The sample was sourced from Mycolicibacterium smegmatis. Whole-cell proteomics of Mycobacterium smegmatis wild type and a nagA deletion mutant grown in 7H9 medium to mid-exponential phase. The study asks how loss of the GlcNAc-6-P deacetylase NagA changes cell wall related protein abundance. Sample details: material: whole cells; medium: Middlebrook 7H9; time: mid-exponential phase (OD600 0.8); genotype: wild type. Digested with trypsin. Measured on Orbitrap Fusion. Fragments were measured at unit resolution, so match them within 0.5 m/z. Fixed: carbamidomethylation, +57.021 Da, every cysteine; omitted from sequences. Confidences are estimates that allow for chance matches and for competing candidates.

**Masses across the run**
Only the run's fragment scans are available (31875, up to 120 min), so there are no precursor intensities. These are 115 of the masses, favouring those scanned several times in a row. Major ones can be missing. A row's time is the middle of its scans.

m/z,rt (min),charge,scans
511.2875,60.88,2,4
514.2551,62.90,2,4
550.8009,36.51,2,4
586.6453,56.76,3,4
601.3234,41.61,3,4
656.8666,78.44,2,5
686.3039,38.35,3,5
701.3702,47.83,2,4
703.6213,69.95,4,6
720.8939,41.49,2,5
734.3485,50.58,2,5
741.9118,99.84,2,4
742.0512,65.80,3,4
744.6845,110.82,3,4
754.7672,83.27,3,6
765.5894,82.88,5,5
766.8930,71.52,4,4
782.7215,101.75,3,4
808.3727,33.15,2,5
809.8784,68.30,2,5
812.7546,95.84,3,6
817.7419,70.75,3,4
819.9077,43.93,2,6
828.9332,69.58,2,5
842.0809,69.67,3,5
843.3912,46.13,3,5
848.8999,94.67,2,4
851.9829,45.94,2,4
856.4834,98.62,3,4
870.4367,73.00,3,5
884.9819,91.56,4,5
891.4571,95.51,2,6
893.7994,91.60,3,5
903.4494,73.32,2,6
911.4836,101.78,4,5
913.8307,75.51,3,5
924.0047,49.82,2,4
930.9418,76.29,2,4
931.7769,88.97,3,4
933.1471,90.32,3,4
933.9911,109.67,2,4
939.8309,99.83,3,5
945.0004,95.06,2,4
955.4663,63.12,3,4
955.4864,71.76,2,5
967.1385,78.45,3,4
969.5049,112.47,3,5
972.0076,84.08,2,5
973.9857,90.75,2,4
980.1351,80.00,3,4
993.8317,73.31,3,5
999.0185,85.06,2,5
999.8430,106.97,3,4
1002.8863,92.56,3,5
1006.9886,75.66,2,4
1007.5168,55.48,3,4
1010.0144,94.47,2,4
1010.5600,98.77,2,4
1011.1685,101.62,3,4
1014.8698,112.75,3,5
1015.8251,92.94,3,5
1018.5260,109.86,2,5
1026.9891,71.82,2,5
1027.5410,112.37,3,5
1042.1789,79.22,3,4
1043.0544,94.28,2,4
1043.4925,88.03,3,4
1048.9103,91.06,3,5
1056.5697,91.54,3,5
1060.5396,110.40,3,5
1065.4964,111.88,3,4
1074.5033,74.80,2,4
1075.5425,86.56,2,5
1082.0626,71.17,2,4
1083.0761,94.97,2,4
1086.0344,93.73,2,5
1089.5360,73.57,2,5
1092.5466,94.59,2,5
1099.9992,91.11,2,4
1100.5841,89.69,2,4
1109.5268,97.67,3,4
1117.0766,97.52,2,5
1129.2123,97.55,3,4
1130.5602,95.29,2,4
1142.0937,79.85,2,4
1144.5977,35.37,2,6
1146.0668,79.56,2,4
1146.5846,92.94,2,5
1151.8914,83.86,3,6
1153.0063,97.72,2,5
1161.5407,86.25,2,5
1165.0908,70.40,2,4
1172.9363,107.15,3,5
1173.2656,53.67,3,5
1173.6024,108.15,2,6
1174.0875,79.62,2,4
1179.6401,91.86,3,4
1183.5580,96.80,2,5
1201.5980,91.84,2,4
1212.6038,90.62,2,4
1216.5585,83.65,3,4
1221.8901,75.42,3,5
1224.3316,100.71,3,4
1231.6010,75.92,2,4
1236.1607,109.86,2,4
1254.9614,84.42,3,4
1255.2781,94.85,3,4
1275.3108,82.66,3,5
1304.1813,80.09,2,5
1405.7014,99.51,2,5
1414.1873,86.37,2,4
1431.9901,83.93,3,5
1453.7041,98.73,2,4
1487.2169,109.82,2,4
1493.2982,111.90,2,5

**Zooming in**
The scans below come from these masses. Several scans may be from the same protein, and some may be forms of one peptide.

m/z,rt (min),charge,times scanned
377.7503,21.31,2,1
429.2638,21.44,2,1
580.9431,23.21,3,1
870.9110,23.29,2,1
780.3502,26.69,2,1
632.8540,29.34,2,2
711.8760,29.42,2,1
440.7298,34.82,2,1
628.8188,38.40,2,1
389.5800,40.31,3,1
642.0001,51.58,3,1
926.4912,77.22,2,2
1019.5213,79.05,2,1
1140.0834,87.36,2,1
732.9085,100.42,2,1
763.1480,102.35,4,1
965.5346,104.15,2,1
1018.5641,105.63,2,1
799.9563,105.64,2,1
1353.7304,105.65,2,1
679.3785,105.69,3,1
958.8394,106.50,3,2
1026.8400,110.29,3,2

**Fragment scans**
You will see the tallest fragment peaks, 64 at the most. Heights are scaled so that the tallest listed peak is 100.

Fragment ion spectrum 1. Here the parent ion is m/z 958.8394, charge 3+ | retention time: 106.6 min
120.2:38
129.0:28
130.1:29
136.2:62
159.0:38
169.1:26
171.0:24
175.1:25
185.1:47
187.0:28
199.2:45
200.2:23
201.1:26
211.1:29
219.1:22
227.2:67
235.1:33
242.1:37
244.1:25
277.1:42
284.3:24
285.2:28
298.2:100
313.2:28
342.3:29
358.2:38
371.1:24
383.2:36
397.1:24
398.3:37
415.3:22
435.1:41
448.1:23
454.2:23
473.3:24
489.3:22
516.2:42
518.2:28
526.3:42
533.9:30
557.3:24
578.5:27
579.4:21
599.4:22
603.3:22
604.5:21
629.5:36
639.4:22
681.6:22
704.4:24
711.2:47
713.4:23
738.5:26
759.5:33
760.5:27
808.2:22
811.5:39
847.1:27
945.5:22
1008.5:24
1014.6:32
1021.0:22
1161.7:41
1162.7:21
Peptide: RLGAALEPAEFALLDDADFAANPFLVK
ID confidence: very likely
Fragment matches: 120.2 F immonium; 129.0 a1 or y1-H2O; 130.1 y1-NH3; 235.1 b5²⁺; 242.1 a2; 342.3 y3-NH3; 398.3 b4; 489.3 y4-NH3; 578.5 b11²⁺; 603.3 y5; 711.2 b7; 1008.5 b10 or b19²⁺

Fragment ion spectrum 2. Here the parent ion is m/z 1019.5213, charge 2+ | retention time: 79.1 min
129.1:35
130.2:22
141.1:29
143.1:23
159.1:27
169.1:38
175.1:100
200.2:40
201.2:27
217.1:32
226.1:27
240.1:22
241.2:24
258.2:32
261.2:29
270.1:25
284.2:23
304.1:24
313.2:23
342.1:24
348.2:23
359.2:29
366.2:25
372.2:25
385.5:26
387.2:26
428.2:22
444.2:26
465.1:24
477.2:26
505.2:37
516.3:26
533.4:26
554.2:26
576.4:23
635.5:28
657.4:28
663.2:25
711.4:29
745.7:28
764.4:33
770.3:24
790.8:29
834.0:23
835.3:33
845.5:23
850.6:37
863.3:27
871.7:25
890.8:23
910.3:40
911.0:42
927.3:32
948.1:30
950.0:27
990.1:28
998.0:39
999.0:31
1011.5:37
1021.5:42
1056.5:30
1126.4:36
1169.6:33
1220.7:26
Peptide: TREPGGEWELLAVGVPGDR
ID confidence: very likely
Fragment matches: 159.1 W immonium; 175.1 y1; 240.1 b2-H2O; 241.2 b2-NH3; 258.2 b2; 359.2 a3; 387.2 b3; 444.2 y4; 770.3 y8

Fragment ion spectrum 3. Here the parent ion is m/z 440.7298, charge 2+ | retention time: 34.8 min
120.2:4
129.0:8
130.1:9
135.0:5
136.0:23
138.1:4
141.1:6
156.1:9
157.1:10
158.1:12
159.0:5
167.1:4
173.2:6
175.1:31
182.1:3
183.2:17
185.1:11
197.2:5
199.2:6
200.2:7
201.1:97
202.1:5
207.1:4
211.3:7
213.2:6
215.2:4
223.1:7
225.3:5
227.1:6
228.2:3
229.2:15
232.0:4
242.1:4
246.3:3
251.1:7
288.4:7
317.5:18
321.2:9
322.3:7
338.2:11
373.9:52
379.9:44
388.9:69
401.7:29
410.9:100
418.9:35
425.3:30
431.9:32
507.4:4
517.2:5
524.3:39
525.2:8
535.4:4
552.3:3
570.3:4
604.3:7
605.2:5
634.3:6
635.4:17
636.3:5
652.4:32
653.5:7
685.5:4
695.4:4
Peptide: DLQVSYR
ID confidence: very likely
Not ruled out: EVATYAAR (long shot)
Another sequence also explains some of the peaks.
Fragment matches (best match): 136.0 Y immonium; 157.1 y1-H2O; 158.1 y1-NH3; 175.1 y1; 201.1 a2; 229.2 b2; 321.2 y2-NH3; 338.2 y2; 425.3 y3; 431.9 precursor-H2O²⁺; 524.3 y4; 634.3 y5-H2O; 635.4 y5-NH3; 636.3 y5-NH3 iso1; 652.4 y5; 653.5 y5 iso1

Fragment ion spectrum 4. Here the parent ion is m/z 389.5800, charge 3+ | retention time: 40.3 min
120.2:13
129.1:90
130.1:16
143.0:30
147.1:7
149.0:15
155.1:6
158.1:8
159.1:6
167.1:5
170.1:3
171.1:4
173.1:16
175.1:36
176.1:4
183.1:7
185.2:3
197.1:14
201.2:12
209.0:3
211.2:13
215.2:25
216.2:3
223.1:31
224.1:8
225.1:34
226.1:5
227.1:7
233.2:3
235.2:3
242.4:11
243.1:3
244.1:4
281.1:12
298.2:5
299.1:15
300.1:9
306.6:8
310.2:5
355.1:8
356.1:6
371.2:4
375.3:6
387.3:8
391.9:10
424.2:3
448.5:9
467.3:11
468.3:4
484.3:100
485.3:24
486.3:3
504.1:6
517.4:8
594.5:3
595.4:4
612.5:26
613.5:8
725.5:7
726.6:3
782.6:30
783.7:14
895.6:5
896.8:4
Peptide: AAELGLKPLVR
ID confidence: near certain
Fragment matches: 143.0 b2; 158.1 y1-NH3; 175.1 y1; 244.1 a3; 306.6 y5²⁺; 387.3 y3; 391.9 y7²⁺; 424.2 b5-H2O; 448.5 y8²⁺; 467.3 y4-NH3; 468.3 y4-NH3 iso1; 484.3 y4; 485.3 y4 iso1; 595.4 y5-NH3; 612.5 y5; 613.5 y5 iso1; 725.5 y6; 726.6 y6 iso1; 782.6 y7; 783.7 y7 iso1; 895.6 y8

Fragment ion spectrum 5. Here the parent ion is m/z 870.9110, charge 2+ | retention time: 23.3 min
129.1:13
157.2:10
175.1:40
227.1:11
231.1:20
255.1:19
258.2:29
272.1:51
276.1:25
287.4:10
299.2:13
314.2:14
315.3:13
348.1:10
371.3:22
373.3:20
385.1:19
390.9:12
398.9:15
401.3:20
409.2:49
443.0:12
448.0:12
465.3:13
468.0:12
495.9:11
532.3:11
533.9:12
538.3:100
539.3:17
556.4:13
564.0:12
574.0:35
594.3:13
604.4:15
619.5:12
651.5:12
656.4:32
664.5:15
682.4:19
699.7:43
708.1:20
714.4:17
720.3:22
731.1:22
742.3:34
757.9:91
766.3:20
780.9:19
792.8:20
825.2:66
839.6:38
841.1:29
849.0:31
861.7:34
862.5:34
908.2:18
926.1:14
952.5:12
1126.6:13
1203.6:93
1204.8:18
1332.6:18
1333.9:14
Peptide: TRDGEETISVDEHPR
ID confidence: near certain
Fragment matches: 157.2 y1-H2O; 175.1 y1; 258.2 b2; 272.1 y2; 373.3 b3; 409.2 y3; 538.3 y4; 539.3 y4 iso1; 656.4 y11²⁺; 742.3 y13²⁺; 839.6 y7; 861.7 precursor-H2O²⁺; 952.5 y8; 1203.6 b11; 1332.6 b12

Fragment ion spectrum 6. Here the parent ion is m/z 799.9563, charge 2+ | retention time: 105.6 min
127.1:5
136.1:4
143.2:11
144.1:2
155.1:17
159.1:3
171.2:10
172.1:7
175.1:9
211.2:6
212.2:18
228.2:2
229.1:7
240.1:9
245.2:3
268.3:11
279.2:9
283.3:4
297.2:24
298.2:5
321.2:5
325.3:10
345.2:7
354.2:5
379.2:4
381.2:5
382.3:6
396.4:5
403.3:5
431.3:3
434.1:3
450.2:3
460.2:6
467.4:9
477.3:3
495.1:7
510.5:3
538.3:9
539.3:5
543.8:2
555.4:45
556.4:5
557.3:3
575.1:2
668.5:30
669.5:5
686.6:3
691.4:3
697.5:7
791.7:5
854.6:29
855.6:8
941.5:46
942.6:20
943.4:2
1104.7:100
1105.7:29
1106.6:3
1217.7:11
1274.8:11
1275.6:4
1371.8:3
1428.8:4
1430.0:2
Peptide: AVGPGIYSWLPLGLR
ID confidence: near certain
Fragment matches: 136.1 Y immonium; 143.2 a2; 159.1 W immonium; 171.2 b2; 175.1 y1; 211.2 b3-NH3; 228.2 b3; 297.2 a4; 325.3 b4; 345.2 y3; 354.2 a5; 382.3 b5; 467.4 a6; 477.3 b6-H2O; 538.3 y5-NH3; 555.4 y5; 556.4 y5 iso1; 668.5 y6; 669.5 y6 iso1; 686.6 y12²⁺; 854.6 y7; 855.6 y7 iso1; 941.5 y8; 942.6 y8 iso1; 1104.7 y9; 1105.7 y9 iso1; 1217.7 y10; 1274.8 y11; 1275.6 y11 iso1; 1371.8 y12; 1428.8 y13; 1430.0 y13 iso1

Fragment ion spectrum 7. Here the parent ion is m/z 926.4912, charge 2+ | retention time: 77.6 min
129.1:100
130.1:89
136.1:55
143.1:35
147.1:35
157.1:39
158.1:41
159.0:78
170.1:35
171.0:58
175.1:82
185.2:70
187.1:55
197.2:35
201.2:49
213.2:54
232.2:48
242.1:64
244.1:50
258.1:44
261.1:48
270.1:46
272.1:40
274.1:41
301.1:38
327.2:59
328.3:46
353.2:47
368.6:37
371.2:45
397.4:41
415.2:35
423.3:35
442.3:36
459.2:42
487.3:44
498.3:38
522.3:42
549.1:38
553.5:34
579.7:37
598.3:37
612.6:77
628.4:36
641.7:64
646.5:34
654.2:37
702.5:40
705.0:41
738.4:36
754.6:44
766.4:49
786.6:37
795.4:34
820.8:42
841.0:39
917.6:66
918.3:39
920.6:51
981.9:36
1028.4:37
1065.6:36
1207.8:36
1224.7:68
Peptide: WPSSVAPFDVHVVVANK
ID confidence: very likely
Fragment matches: 147.1 y1; 261.1 y2; 353.2 b3-H2O; 371.2 b3; 628.4 b6; 766.4 y7; 917.6 precursor-H2O²⁺; 1224.7 y11

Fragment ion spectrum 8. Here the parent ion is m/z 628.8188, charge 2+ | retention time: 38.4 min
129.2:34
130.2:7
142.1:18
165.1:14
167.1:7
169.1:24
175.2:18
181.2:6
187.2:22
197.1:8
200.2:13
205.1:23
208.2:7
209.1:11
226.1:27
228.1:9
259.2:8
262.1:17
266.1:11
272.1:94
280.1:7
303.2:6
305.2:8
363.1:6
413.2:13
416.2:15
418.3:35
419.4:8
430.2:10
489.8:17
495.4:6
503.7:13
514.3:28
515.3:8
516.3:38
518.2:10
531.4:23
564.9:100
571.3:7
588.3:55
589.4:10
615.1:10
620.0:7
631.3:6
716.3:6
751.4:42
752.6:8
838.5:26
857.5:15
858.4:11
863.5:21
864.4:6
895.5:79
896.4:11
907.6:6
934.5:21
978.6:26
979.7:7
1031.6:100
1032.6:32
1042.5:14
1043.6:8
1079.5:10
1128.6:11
Peptide: LTM(ox)GSYGIGVSR
ID confidence: near certain
Fragment matches: 175.2 y1; 187.2 a2; 197.1 b2-H2O; 262.1 y2; 418.3 y4; 419.4 y4 iso1; 514.3 y5-NH3; 515.3 y5-NH3 iso1; 531.4 y5; 571.3 y6-NH3; 588.3 y6; 589.4 y6 iso1; 620.0 precursor-H2O²⁺; 751.4 y7; 838.5 y8; 895.5 y9; 896.4 b9; 1042.5 y10; 1043.6 y10 iso1

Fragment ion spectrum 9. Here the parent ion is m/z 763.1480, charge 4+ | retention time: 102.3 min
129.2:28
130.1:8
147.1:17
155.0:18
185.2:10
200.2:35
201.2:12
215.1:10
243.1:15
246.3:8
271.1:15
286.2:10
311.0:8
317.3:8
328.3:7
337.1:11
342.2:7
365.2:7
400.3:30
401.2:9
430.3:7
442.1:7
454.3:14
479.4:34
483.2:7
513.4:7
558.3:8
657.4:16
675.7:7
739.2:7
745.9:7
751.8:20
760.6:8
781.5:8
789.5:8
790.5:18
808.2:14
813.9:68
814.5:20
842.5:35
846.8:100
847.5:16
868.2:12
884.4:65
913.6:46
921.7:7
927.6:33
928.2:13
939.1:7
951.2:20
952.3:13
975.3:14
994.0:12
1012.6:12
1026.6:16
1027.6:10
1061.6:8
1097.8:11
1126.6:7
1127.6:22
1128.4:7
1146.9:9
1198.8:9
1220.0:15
Peptide: AGAAELVADLDRLGHEVLFDDRQASPGVK
ID confidence: near certain
Fragment matches: 129.2 b2; 147.1 y1; 200.2 b3; 246.3 y2; 271.1 b4; 286.2 y3-NH3; 342.2 b8²⁺; 400.3 y4; 401.2 y4 iso1; 479.4 y9²⁺; 513.4 b6; 558.3 y6; 675.7 y18³⁺; 751.8 y20³⁺; 813.9 y22³⁺; 842.5 y8; 846.8 y23³⁺; 884.4 y24³⁺ or b25³⁺; 927.6 y25³⁺; 951.2 y26³⁺; 1012.6 y18²⁺; 1026.6 b11; 1027.6 b11 iso1; 1126.6 y20²⁺; 1220.0 y22²⁺

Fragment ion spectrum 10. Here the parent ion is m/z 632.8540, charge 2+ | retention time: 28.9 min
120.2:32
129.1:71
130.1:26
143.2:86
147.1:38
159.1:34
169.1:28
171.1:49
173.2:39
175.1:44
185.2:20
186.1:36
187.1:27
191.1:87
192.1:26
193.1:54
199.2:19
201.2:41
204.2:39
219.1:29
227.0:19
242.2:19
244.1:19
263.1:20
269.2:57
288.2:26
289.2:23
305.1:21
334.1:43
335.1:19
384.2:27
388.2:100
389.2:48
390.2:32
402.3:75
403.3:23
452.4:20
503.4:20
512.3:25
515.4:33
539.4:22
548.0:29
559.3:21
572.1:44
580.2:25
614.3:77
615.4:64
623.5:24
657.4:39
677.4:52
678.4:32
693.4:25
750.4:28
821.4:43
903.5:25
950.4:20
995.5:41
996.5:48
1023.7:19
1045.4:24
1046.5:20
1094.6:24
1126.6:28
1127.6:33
Peptide: GIAGTNHVLPTGK
ID confidence: near certain
Fragment matches: 129.1 y1-H2O; 143.2 a2; 147.1 y1; 171.1 b2; 186.1 y2-H2O; 204.2 y2; 242.2 b3; 288.2 y3-NH3; 305.1 y3; 384.2 y4-H2O; 402.3 y4; 403.3 y4 iso1; 512.3 y10²⁺; 515.4 y5; 548.0 y11²⁺; 614.3 y6; 750.4 b8; 1023.7 y10; 1094.6 y11

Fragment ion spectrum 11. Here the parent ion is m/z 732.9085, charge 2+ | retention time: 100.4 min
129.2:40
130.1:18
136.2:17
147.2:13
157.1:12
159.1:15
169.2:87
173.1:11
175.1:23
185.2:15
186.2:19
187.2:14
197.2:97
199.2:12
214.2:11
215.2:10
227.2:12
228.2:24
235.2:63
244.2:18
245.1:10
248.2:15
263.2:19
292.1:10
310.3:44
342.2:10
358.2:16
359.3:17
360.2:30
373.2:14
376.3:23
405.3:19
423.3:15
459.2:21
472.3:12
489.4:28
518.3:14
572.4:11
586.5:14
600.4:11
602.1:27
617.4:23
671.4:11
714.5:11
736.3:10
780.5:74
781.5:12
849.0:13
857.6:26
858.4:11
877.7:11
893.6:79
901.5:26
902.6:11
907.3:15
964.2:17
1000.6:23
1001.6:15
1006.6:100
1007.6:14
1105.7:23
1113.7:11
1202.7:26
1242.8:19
Peptide: DFPVILYQIQTK
ID confidence: near certain
Fragment matches: 129.2 y1-H2O; 136.2 Y immonium; 147.2 y1; 235.2 a2; 248.2 y2; 263.2 b2; 342.2 b3-H2O; 358.2 y3-H2O; 359.3 y3-NH3; 360.2 b3; 376.3 y3; 459.2 b4; 489.4 y4; 572.4 b5; 600.4 y5-NH3; 602.1 y10²⁺; 617.4 y5; 780.5 y6; 781.5 y6 iso1; 893.6 y7; 1006.6 y8; 1007.6 y8 iso1; 1105.7 y9; 1202.7 y10

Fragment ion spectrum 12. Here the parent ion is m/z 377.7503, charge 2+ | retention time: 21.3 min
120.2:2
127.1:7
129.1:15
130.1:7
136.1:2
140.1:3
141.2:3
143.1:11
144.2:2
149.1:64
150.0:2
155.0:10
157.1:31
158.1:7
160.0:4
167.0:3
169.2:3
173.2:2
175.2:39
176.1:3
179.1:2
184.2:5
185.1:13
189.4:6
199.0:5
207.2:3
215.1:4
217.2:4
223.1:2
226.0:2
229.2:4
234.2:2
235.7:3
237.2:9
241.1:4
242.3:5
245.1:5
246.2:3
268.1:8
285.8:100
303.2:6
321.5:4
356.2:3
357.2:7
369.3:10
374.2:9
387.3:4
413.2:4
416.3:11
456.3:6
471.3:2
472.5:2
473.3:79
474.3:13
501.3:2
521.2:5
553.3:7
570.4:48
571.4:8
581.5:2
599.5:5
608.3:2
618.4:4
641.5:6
Peptide: LAPGLKR
ID confidence: near certain
Fragment matches: 157.1 a2 or y1-H2O; 175.2 y1; 185.1 b2; 237.2 y4²⁺; 285.8 y5²⁺; 303.2 y2; 416.3 y3; 456.3 y4-NH3; 473.3 y4; 474.3 y4 iso1; 553.3 y5-NH3; 570.4 y5; 571.4 y5 iso1; 641.5 y6

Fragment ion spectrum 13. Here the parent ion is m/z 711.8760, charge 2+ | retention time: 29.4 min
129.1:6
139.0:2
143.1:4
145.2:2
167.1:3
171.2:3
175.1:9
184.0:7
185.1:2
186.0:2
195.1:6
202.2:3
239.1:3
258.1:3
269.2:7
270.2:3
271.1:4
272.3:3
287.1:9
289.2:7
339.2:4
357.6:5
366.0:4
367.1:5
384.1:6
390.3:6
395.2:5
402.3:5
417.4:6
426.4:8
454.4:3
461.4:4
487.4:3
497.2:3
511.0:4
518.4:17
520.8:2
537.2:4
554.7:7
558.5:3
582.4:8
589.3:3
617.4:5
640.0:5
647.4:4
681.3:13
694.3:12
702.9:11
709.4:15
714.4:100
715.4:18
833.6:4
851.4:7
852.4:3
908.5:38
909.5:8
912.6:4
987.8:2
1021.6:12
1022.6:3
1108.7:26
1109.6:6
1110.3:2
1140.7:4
Peptide: GSGISLGHPVGATGGR
ID confidence: near certain
Fragment matches: 145.2 b2; 175.1 y1; 184.0 b3-H2O; 202.2 b3; 271.1 y3-H2O; 287.1 a4; 289.2 y3; 390.3 y4; 402.3 b5; 426.4 y9²⁺; 487.4 a6; 518.4 y6; 617.4 y7; 640.0 y14²⁺; 681.3 a8; 702.9 precursor-H2O²⁺; 709.4 b8; 714.4 y8; 715.4 y8 iso1; 851.4 y9; 852.4 y9 iso1; 908.5 y10; 909.5 y10 iso1; 1021.6 y11; 1022.6 y11 iso1; 1108.7 y12; 1109.6 y12 iso1

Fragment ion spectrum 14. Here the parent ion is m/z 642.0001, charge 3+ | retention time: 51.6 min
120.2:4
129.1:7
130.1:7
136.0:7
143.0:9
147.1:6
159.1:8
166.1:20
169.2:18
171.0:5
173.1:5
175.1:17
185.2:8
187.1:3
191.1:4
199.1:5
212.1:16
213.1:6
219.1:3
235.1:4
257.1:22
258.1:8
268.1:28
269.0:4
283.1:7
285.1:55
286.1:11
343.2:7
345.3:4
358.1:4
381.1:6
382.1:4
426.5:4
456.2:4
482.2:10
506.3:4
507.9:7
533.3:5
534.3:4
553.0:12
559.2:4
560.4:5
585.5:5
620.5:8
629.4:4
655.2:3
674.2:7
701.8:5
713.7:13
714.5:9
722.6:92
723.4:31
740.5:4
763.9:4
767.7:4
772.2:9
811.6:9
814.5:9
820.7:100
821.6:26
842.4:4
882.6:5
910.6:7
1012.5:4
Peptide: FHPVPGGMLETAENLRR
ID confidence: near certain
Fragment matches: 143.0 b2²⁺; 166.1 y2²⁺; 175.1 y1; 257.1 a2; 285.1 b2; 482.2 y13³⁺; 533.3 b10²⁺; 560.4 b5-H2O; 722.6 y13²⁺; 740.5 y6-H2O; 772.2 y14²⁺; 811.6 y15-H2O²⁺; 820.7 y15²⁺; 842.4 y7-NH3

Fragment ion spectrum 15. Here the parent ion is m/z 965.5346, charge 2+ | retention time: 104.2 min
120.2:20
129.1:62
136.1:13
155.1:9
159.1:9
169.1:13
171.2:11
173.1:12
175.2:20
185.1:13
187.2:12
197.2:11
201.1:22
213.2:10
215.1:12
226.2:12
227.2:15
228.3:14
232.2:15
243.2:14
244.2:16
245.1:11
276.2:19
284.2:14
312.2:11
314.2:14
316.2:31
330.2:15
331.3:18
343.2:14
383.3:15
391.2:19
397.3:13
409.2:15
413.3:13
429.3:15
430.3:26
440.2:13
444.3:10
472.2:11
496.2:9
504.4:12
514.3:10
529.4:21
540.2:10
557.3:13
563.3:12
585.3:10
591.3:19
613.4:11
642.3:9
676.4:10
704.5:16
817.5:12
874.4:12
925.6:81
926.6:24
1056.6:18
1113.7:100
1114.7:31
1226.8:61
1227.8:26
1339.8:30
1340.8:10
Peptide: FKDAELLGMPWIVVVGR
ID confidence: near certain
Fragment matches: 159.1 W immonium; 175.2 y1; 215.1 y2-NH3; 232.2 y2; 276.2 b2; 314.2 y3-NH3; 331.3 y3; 391.2 b3; 413.3 y4-NH3; 430.3 y4; 444.3 b4-H2O; 529.4 y5; 563.3 a5; 591.3 b5; 642.3 y6; 676.4 a6; 704.5 b6; 817.5 b7; 874.4 b8; 925.6 y8; 926.6 y8 iso1; 1056.6 y9; 1113.7 y10; 1114.7 y10 iso1; 1226.8 y11; 1227.8 y11 iso1; 1339.8 y12; 1340.8 y12 iso1

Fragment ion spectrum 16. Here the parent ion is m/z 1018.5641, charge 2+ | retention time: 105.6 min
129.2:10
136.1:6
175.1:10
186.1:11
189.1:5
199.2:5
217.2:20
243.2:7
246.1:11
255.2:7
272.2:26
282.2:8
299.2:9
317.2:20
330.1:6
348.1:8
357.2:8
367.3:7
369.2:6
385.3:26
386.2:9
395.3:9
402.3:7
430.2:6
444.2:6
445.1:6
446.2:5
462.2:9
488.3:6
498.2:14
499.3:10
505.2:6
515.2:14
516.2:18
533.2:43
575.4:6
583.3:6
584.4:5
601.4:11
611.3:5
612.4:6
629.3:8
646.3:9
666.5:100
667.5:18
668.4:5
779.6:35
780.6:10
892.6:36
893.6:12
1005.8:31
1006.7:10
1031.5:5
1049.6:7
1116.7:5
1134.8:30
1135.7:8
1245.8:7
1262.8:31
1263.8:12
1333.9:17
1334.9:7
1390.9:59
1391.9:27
Peptide: SEMNAIGAQEILLPALLPR
ID confidence: near certain
Fragment matches: 175.1 y1; 189.1 a2; 199.2 b2-H2O; 217.2 b2; 255.2 y2-NH3; 272.2 y2; 330.1 b3-H2O; 348.1 b3; 367.3 y3-H2O; 385.3 y3; 386.2 y3 iso1; 444.2 b4-H2O; 445.1 b4-NH3; 462.2 b4; 498.2 y4; 505.2 a5; 515.2 b5-H2O; 516.2 b5-NH3; 533.2 b5; 629.3 b6-NH3; 646.3 b6; 666.5 y6; 779.6 y7; 780.6 y7 iso1; 892.6 y8; 893.6 y8 iso1; 1005.8 y9; 1006.7 y9 iso1; 1031.5 b10; 1116.7 y10-H2O; 1134.8 y10; 1135.7 y10 iso1; 1245.8 y11-NH3; 1262.8 y11; 1263.8 y11 iso1; 1333.9 y12; 1334.9 y12 iso1; 1390.9 y13; 1391.9 y13 iso1

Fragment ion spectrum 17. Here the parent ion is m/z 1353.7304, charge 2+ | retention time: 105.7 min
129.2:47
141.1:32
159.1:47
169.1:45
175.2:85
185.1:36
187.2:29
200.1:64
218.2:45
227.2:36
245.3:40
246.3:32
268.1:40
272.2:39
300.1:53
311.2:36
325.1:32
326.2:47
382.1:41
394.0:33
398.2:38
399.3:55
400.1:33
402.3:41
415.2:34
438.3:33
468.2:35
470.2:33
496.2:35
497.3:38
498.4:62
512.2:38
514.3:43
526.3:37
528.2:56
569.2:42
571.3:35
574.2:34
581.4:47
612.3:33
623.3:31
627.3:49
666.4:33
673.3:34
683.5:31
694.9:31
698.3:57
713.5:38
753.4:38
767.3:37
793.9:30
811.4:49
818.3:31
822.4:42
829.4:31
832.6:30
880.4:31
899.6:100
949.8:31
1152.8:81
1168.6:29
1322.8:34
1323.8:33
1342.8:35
Peptide: LVSWGSAGVAPDLMGIGPVPATEVALAK
ID confidence: toss-up
Fragment matches: 129.2 y1-H2O; 159.1 W immonium; 185.1 a2; 218.2 y2; 272.2 a3; 300.1 b3; 402.3 y4; 683.5 b7-H2O; 899.6 y9; 1152.8 y12; 1322.8 y14; 1323.8 y14 iso1

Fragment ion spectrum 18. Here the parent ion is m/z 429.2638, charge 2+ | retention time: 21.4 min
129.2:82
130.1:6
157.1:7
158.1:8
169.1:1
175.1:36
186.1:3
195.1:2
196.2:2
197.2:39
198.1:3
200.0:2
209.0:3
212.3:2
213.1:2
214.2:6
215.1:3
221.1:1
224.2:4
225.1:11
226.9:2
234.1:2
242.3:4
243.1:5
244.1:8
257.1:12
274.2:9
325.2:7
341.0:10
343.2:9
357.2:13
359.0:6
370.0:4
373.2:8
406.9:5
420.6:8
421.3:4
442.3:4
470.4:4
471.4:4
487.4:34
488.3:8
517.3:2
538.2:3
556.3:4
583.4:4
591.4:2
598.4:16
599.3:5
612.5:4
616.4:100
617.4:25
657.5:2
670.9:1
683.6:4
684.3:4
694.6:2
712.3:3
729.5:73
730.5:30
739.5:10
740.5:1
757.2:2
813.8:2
Peptide: KIENVVR
ID confidence: near certain
Fragment matches: 157.1 y1-H2O; 158.1 y1-NH3; 175.1 y1; 214.2 a2; 224.2 b2-H2O; 225.1 b2-NH3; 242.3 b2; 257.1 y2-NH3; 274.2 y2; 343.2 a3; 373.2 y3; 487.4 y4; 488.3 y4 iso1; 556.3 a5; 598.4 y5-H2O; 616.4 y5; 617.4 y5 iso1; 683.6 b6; 729.5 y6; 730.5 y6 iso1

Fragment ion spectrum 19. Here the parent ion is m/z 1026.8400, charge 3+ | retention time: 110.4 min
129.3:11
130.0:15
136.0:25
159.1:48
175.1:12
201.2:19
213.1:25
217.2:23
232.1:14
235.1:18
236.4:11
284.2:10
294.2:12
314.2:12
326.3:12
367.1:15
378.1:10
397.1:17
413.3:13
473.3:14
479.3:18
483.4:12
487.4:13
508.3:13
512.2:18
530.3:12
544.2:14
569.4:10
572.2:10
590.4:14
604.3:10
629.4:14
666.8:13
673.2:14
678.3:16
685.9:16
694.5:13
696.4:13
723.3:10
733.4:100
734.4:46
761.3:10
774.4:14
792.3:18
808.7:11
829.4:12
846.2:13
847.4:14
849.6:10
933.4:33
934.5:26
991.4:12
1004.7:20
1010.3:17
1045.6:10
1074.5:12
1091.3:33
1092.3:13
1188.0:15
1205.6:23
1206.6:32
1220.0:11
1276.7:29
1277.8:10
Peptide: VYDTPDTPTIATLVEWANSASLPQFEGR
ID confidence: very likely
Fragment matches: 136.0 Y immonium; 159.1 W immonium; 175.1 y1; 232.1 y2; 235.1 a2; 378.1 b3; 479.3 b4; 508.3 y4; 673.2 b6-H2O; 733.4 y6; 734.4 y6 iso1; 774.4 b7-H2O; 792.3 b7; 829.4 y7-NH3; 846.2 y15²⁺; 933.4 y8; 1004.7 y9; 1074.5 y10-NH3; 1091.3 y10; 1092.3 y10 iso1; 1205.6 y11; 1276.7 y12; 1277.8 y12 iso1

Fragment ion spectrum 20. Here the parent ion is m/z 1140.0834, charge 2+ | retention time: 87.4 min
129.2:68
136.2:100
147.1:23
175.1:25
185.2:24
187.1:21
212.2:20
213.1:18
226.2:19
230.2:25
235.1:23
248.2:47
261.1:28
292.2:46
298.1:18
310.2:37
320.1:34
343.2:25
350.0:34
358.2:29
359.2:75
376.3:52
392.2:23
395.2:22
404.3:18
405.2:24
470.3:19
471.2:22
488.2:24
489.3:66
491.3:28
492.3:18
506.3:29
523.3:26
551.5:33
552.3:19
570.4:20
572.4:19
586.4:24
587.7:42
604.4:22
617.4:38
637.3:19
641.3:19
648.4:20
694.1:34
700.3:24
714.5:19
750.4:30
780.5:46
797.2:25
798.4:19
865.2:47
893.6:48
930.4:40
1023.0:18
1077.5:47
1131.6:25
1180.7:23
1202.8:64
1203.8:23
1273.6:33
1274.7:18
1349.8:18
Relative to scan 11, the neutral mass is about 814.35 Da heavier. Shared peaks include that scan's y1, y2, y3, y4, y5, y6, y7 and y10. Moved by the same mass: scan 11's b2 to 1077.5 (b9 here), b4 to 1273.6 (b11 here).
Peptide: GEYSSYKDFPVILYQIQTK
ID confidence: near certain
Fragment matches: 129.2 y1-H2O; 136.2 Y immonium; 147.1 y1; 187.1 b2; 230.2 y2-H2O; 248.2 y2; 350.0 b3; 358.2 y3-H2O; 376.3 y3; 489.3 y4; 506.3 b5-H2O; 617.4 y5; 694.1 b12²⁺; 750.4 b13²⁺; 780.5 y6; 797.2 y13²⁺ or b7-H2O; 893.6 y7; 930.4 b8; 1077.5 b9; 1202.8 y10; 1203.8 y10 iso1; 1273.6 b11; 1274.7 b11 iso1; 1349.8 y11

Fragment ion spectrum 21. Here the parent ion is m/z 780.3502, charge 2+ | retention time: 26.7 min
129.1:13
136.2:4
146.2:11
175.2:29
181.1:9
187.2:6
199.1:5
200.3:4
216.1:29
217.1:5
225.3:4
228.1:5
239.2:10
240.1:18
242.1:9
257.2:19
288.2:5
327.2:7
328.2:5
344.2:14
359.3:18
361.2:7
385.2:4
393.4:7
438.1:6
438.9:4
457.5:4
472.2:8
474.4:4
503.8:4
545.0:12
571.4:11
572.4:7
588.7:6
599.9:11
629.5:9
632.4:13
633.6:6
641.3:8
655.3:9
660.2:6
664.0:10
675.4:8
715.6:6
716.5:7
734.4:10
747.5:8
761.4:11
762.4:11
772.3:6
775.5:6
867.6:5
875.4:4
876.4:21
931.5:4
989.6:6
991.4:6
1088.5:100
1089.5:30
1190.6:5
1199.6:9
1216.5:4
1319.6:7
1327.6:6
Peptide: SQQQPDDESADALR
ID confidence: near certain
Fragment matches: 175.2 y1; 199.1 b2-NH3; 216.1 b2; 288.2 y2; 327.2 b3-NH3; 344.2 b3; 359.3 y3; 472.2 b4; 474.4 y4; 545.0 y10²⁺; 599.9 y11-H2O²⁺; 632.4 y6; 664.0 y12-H2O²⁺; 761.4 y7; 876.4 y8; 991.4 y9; 1088.5 y10; 1089.5 y10 iso1; 1199.6 y11-NH3; 1216.5 y11; 1327.6 y12-NH3

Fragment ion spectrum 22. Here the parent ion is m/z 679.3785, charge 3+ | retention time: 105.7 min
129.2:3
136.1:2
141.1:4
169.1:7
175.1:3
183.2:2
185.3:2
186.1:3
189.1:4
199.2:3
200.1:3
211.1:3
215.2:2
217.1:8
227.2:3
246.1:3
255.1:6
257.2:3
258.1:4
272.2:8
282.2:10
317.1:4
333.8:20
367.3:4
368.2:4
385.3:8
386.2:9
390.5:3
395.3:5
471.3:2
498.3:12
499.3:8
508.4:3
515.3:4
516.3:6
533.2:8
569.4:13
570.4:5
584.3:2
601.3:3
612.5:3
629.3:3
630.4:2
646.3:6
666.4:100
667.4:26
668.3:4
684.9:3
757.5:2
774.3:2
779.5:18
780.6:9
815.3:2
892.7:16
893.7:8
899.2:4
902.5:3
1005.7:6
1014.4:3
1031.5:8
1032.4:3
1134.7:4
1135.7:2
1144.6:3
Same neutral mass as scan 16, in a different charge state and at about the same time. The peaks in common include scan 16's y2, y3, y4, y6, y7, y8, y9 and y10.
Peptide: SEMNAIGAQEILLPALLPR
ID confidence: near certain
Fragment matches: 175.1 y1; 189.1 a2; 217.1 b2; 272.2 y2; 333.8 y6²⁺; 367.3 y3-H2O; 385.3 y3; 498.3 y4; 515.3 b5-H2O; 533.2 b5; 569.4 y5; 570.4 y5 iso1; 646.3 b6; 666.4 y6; 774.3 b8; 779.5 y7; 780.6 y7 iso1; 892.7 y8; 893.7 y8 iso1; 902.5 b9; 1005.7 y9; 1014.4 b10-NH3; 1031.5 b10; 1032.4 b10 iso1; 1134.7 y10; 1135.7 y10 iso1; 1144.6 b11

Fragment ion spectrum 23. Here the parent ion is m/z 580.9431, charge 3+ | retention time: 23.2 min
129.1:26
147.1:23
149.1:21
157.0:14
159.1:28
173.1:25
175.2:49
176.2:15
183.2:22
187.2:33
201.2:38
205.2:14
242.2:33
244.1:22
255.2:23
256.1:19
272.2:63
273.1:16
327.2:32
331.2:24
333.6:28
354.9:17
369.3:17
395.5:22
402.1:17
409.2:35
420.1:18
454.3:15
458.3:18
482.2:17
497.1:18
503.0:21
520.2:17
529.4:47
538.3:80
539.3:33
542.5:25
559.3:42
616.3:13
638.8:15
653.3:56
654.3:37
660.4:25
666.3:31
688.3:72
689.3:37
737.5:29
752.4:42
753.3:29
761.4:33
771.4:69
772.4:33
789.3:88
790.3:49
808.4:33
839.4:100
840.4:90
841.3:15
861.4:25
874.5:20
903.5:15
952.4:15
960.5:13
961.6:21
The same neutral mass as scan 5, at another charge and at about the same time. The peaks in common include that scan's y1, y2, y3, y4, y7 and y8.
Peptide: TRDGEETISVDEHPR
ID confidence: near certain
Fragment matches: 175.2 y1; 187.2 b3²⁺; 205.2 y3²⁺; 255.2 y2-NH3; 272.2 y2; 327.2 y5²⁺; 409.2 y3; 420.1 y7²⁺; 520.2 y4-H2O; 538.3 y4; 539.3 y4 iso1; 559.3 b5; 653.3 y5; 688.3 b6; 689.3 b6 iso1; 752.4 y6; 789.3 b7; 790.3 b7 iso1; 839.4 y7; 952.4 y8

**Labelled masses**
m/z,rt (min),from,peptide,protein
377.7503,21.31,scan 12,LAPGLKR,Glycerol-3-phosphate dehydrogenase (A0QT70)
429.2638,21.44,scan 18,KIENVVR,proS
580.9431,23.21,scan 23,TRDGEETISVDEHPR,Probable acetyl-CoA acetyltransferase (A0QUH3)
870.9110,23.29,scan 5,TRDGEETISVDEHPR,Probable acetyl-CoA acetyltransferase (A0QUH3)
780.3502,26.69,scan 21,SQQQPDDESADALR,Glycerol-3-phosphate dehydrogenase (A0QT70)
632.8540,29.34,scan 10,GIAGTNHVLPTGK,hisD
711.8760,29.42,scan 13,GSGISLGHPVGATGGR,Probable acetyl-CoA acetyltransferase (A0QUH3)
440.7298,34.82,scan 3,DLQVSYR,-
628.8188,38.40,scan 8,LTM(ox)GSYGIGVSR,proS
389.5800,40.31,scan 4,AAELGLKPLVR,Probable acetyl-CoA acetyltransferase (A0QUH3)
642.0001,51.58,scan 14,FHPVPGGMLETAENLRR,Probable acetyl-CoA acetyltransferase (A0QUH3)
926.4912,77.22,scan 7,WPSSVAPFDVHVVVANK,proS
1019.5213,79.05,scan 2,TREPGGEWELLAVGVPGDR,proS
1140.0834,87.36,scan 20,GEYSSYKDFPVILYQIQTK,proS
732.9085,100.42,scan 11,DFPVILYQIQTK,proS
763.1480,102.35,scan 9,AGAAELVADLDRLGHEVLFDDRQASPGVK,proS
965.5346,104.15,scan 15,FKDAELLGMPWIVVVGR,proS
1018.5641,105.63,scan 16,SEMNAIGAQEILLPALLPR,proS
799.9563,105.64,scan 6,AVGPGIYSWLPLGLR,proS
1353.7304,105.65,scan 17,LVSWGSAGVAPDLMGIGPVPATEVALAK (uncertain),"Probable acetyl-CoA acetyltransferase (A0QUH3), if the peptide is right"
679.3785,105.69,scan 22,SEMNAIGAQEILLPALLPR,proS
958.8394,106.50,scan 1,RLGAALEPAEFALLDDADFAANPFLVK,proS
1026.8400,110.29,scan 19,VYDTPDTPTIATLVEWANSASLPQFEGR,proS

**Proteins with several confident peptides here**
- Scans 1, 2, 6, 7, 8, 9, 11, 15, 16, 18, 19, 20 and 22: 12 peptides of Proline--tRNA ligase (proS, A0QVM0). These scans cover residues 36-50, 54-79, 122-140, 256-283, 298-316, 322-348, 455-466, 483-499 and 505-550 of its 585 residues.
- Scans 4, 5, 13, 14 and 23: 4 peptides of Probable acetyl-CoA acetyltransferase (MSMEG_2207, A0QUH3). These scans cover residues 156-172, 212-226, 273-283 and 353-368 of its 407 residues. Scan 17 may belong here too.
- Scans 12 and 21: 2 peptides of Glycerol-3-phosphate dehydrogenase (MSMEG_1736, A0QT70). These scans cover residues 160-166 and 551-564 of its 581 residues.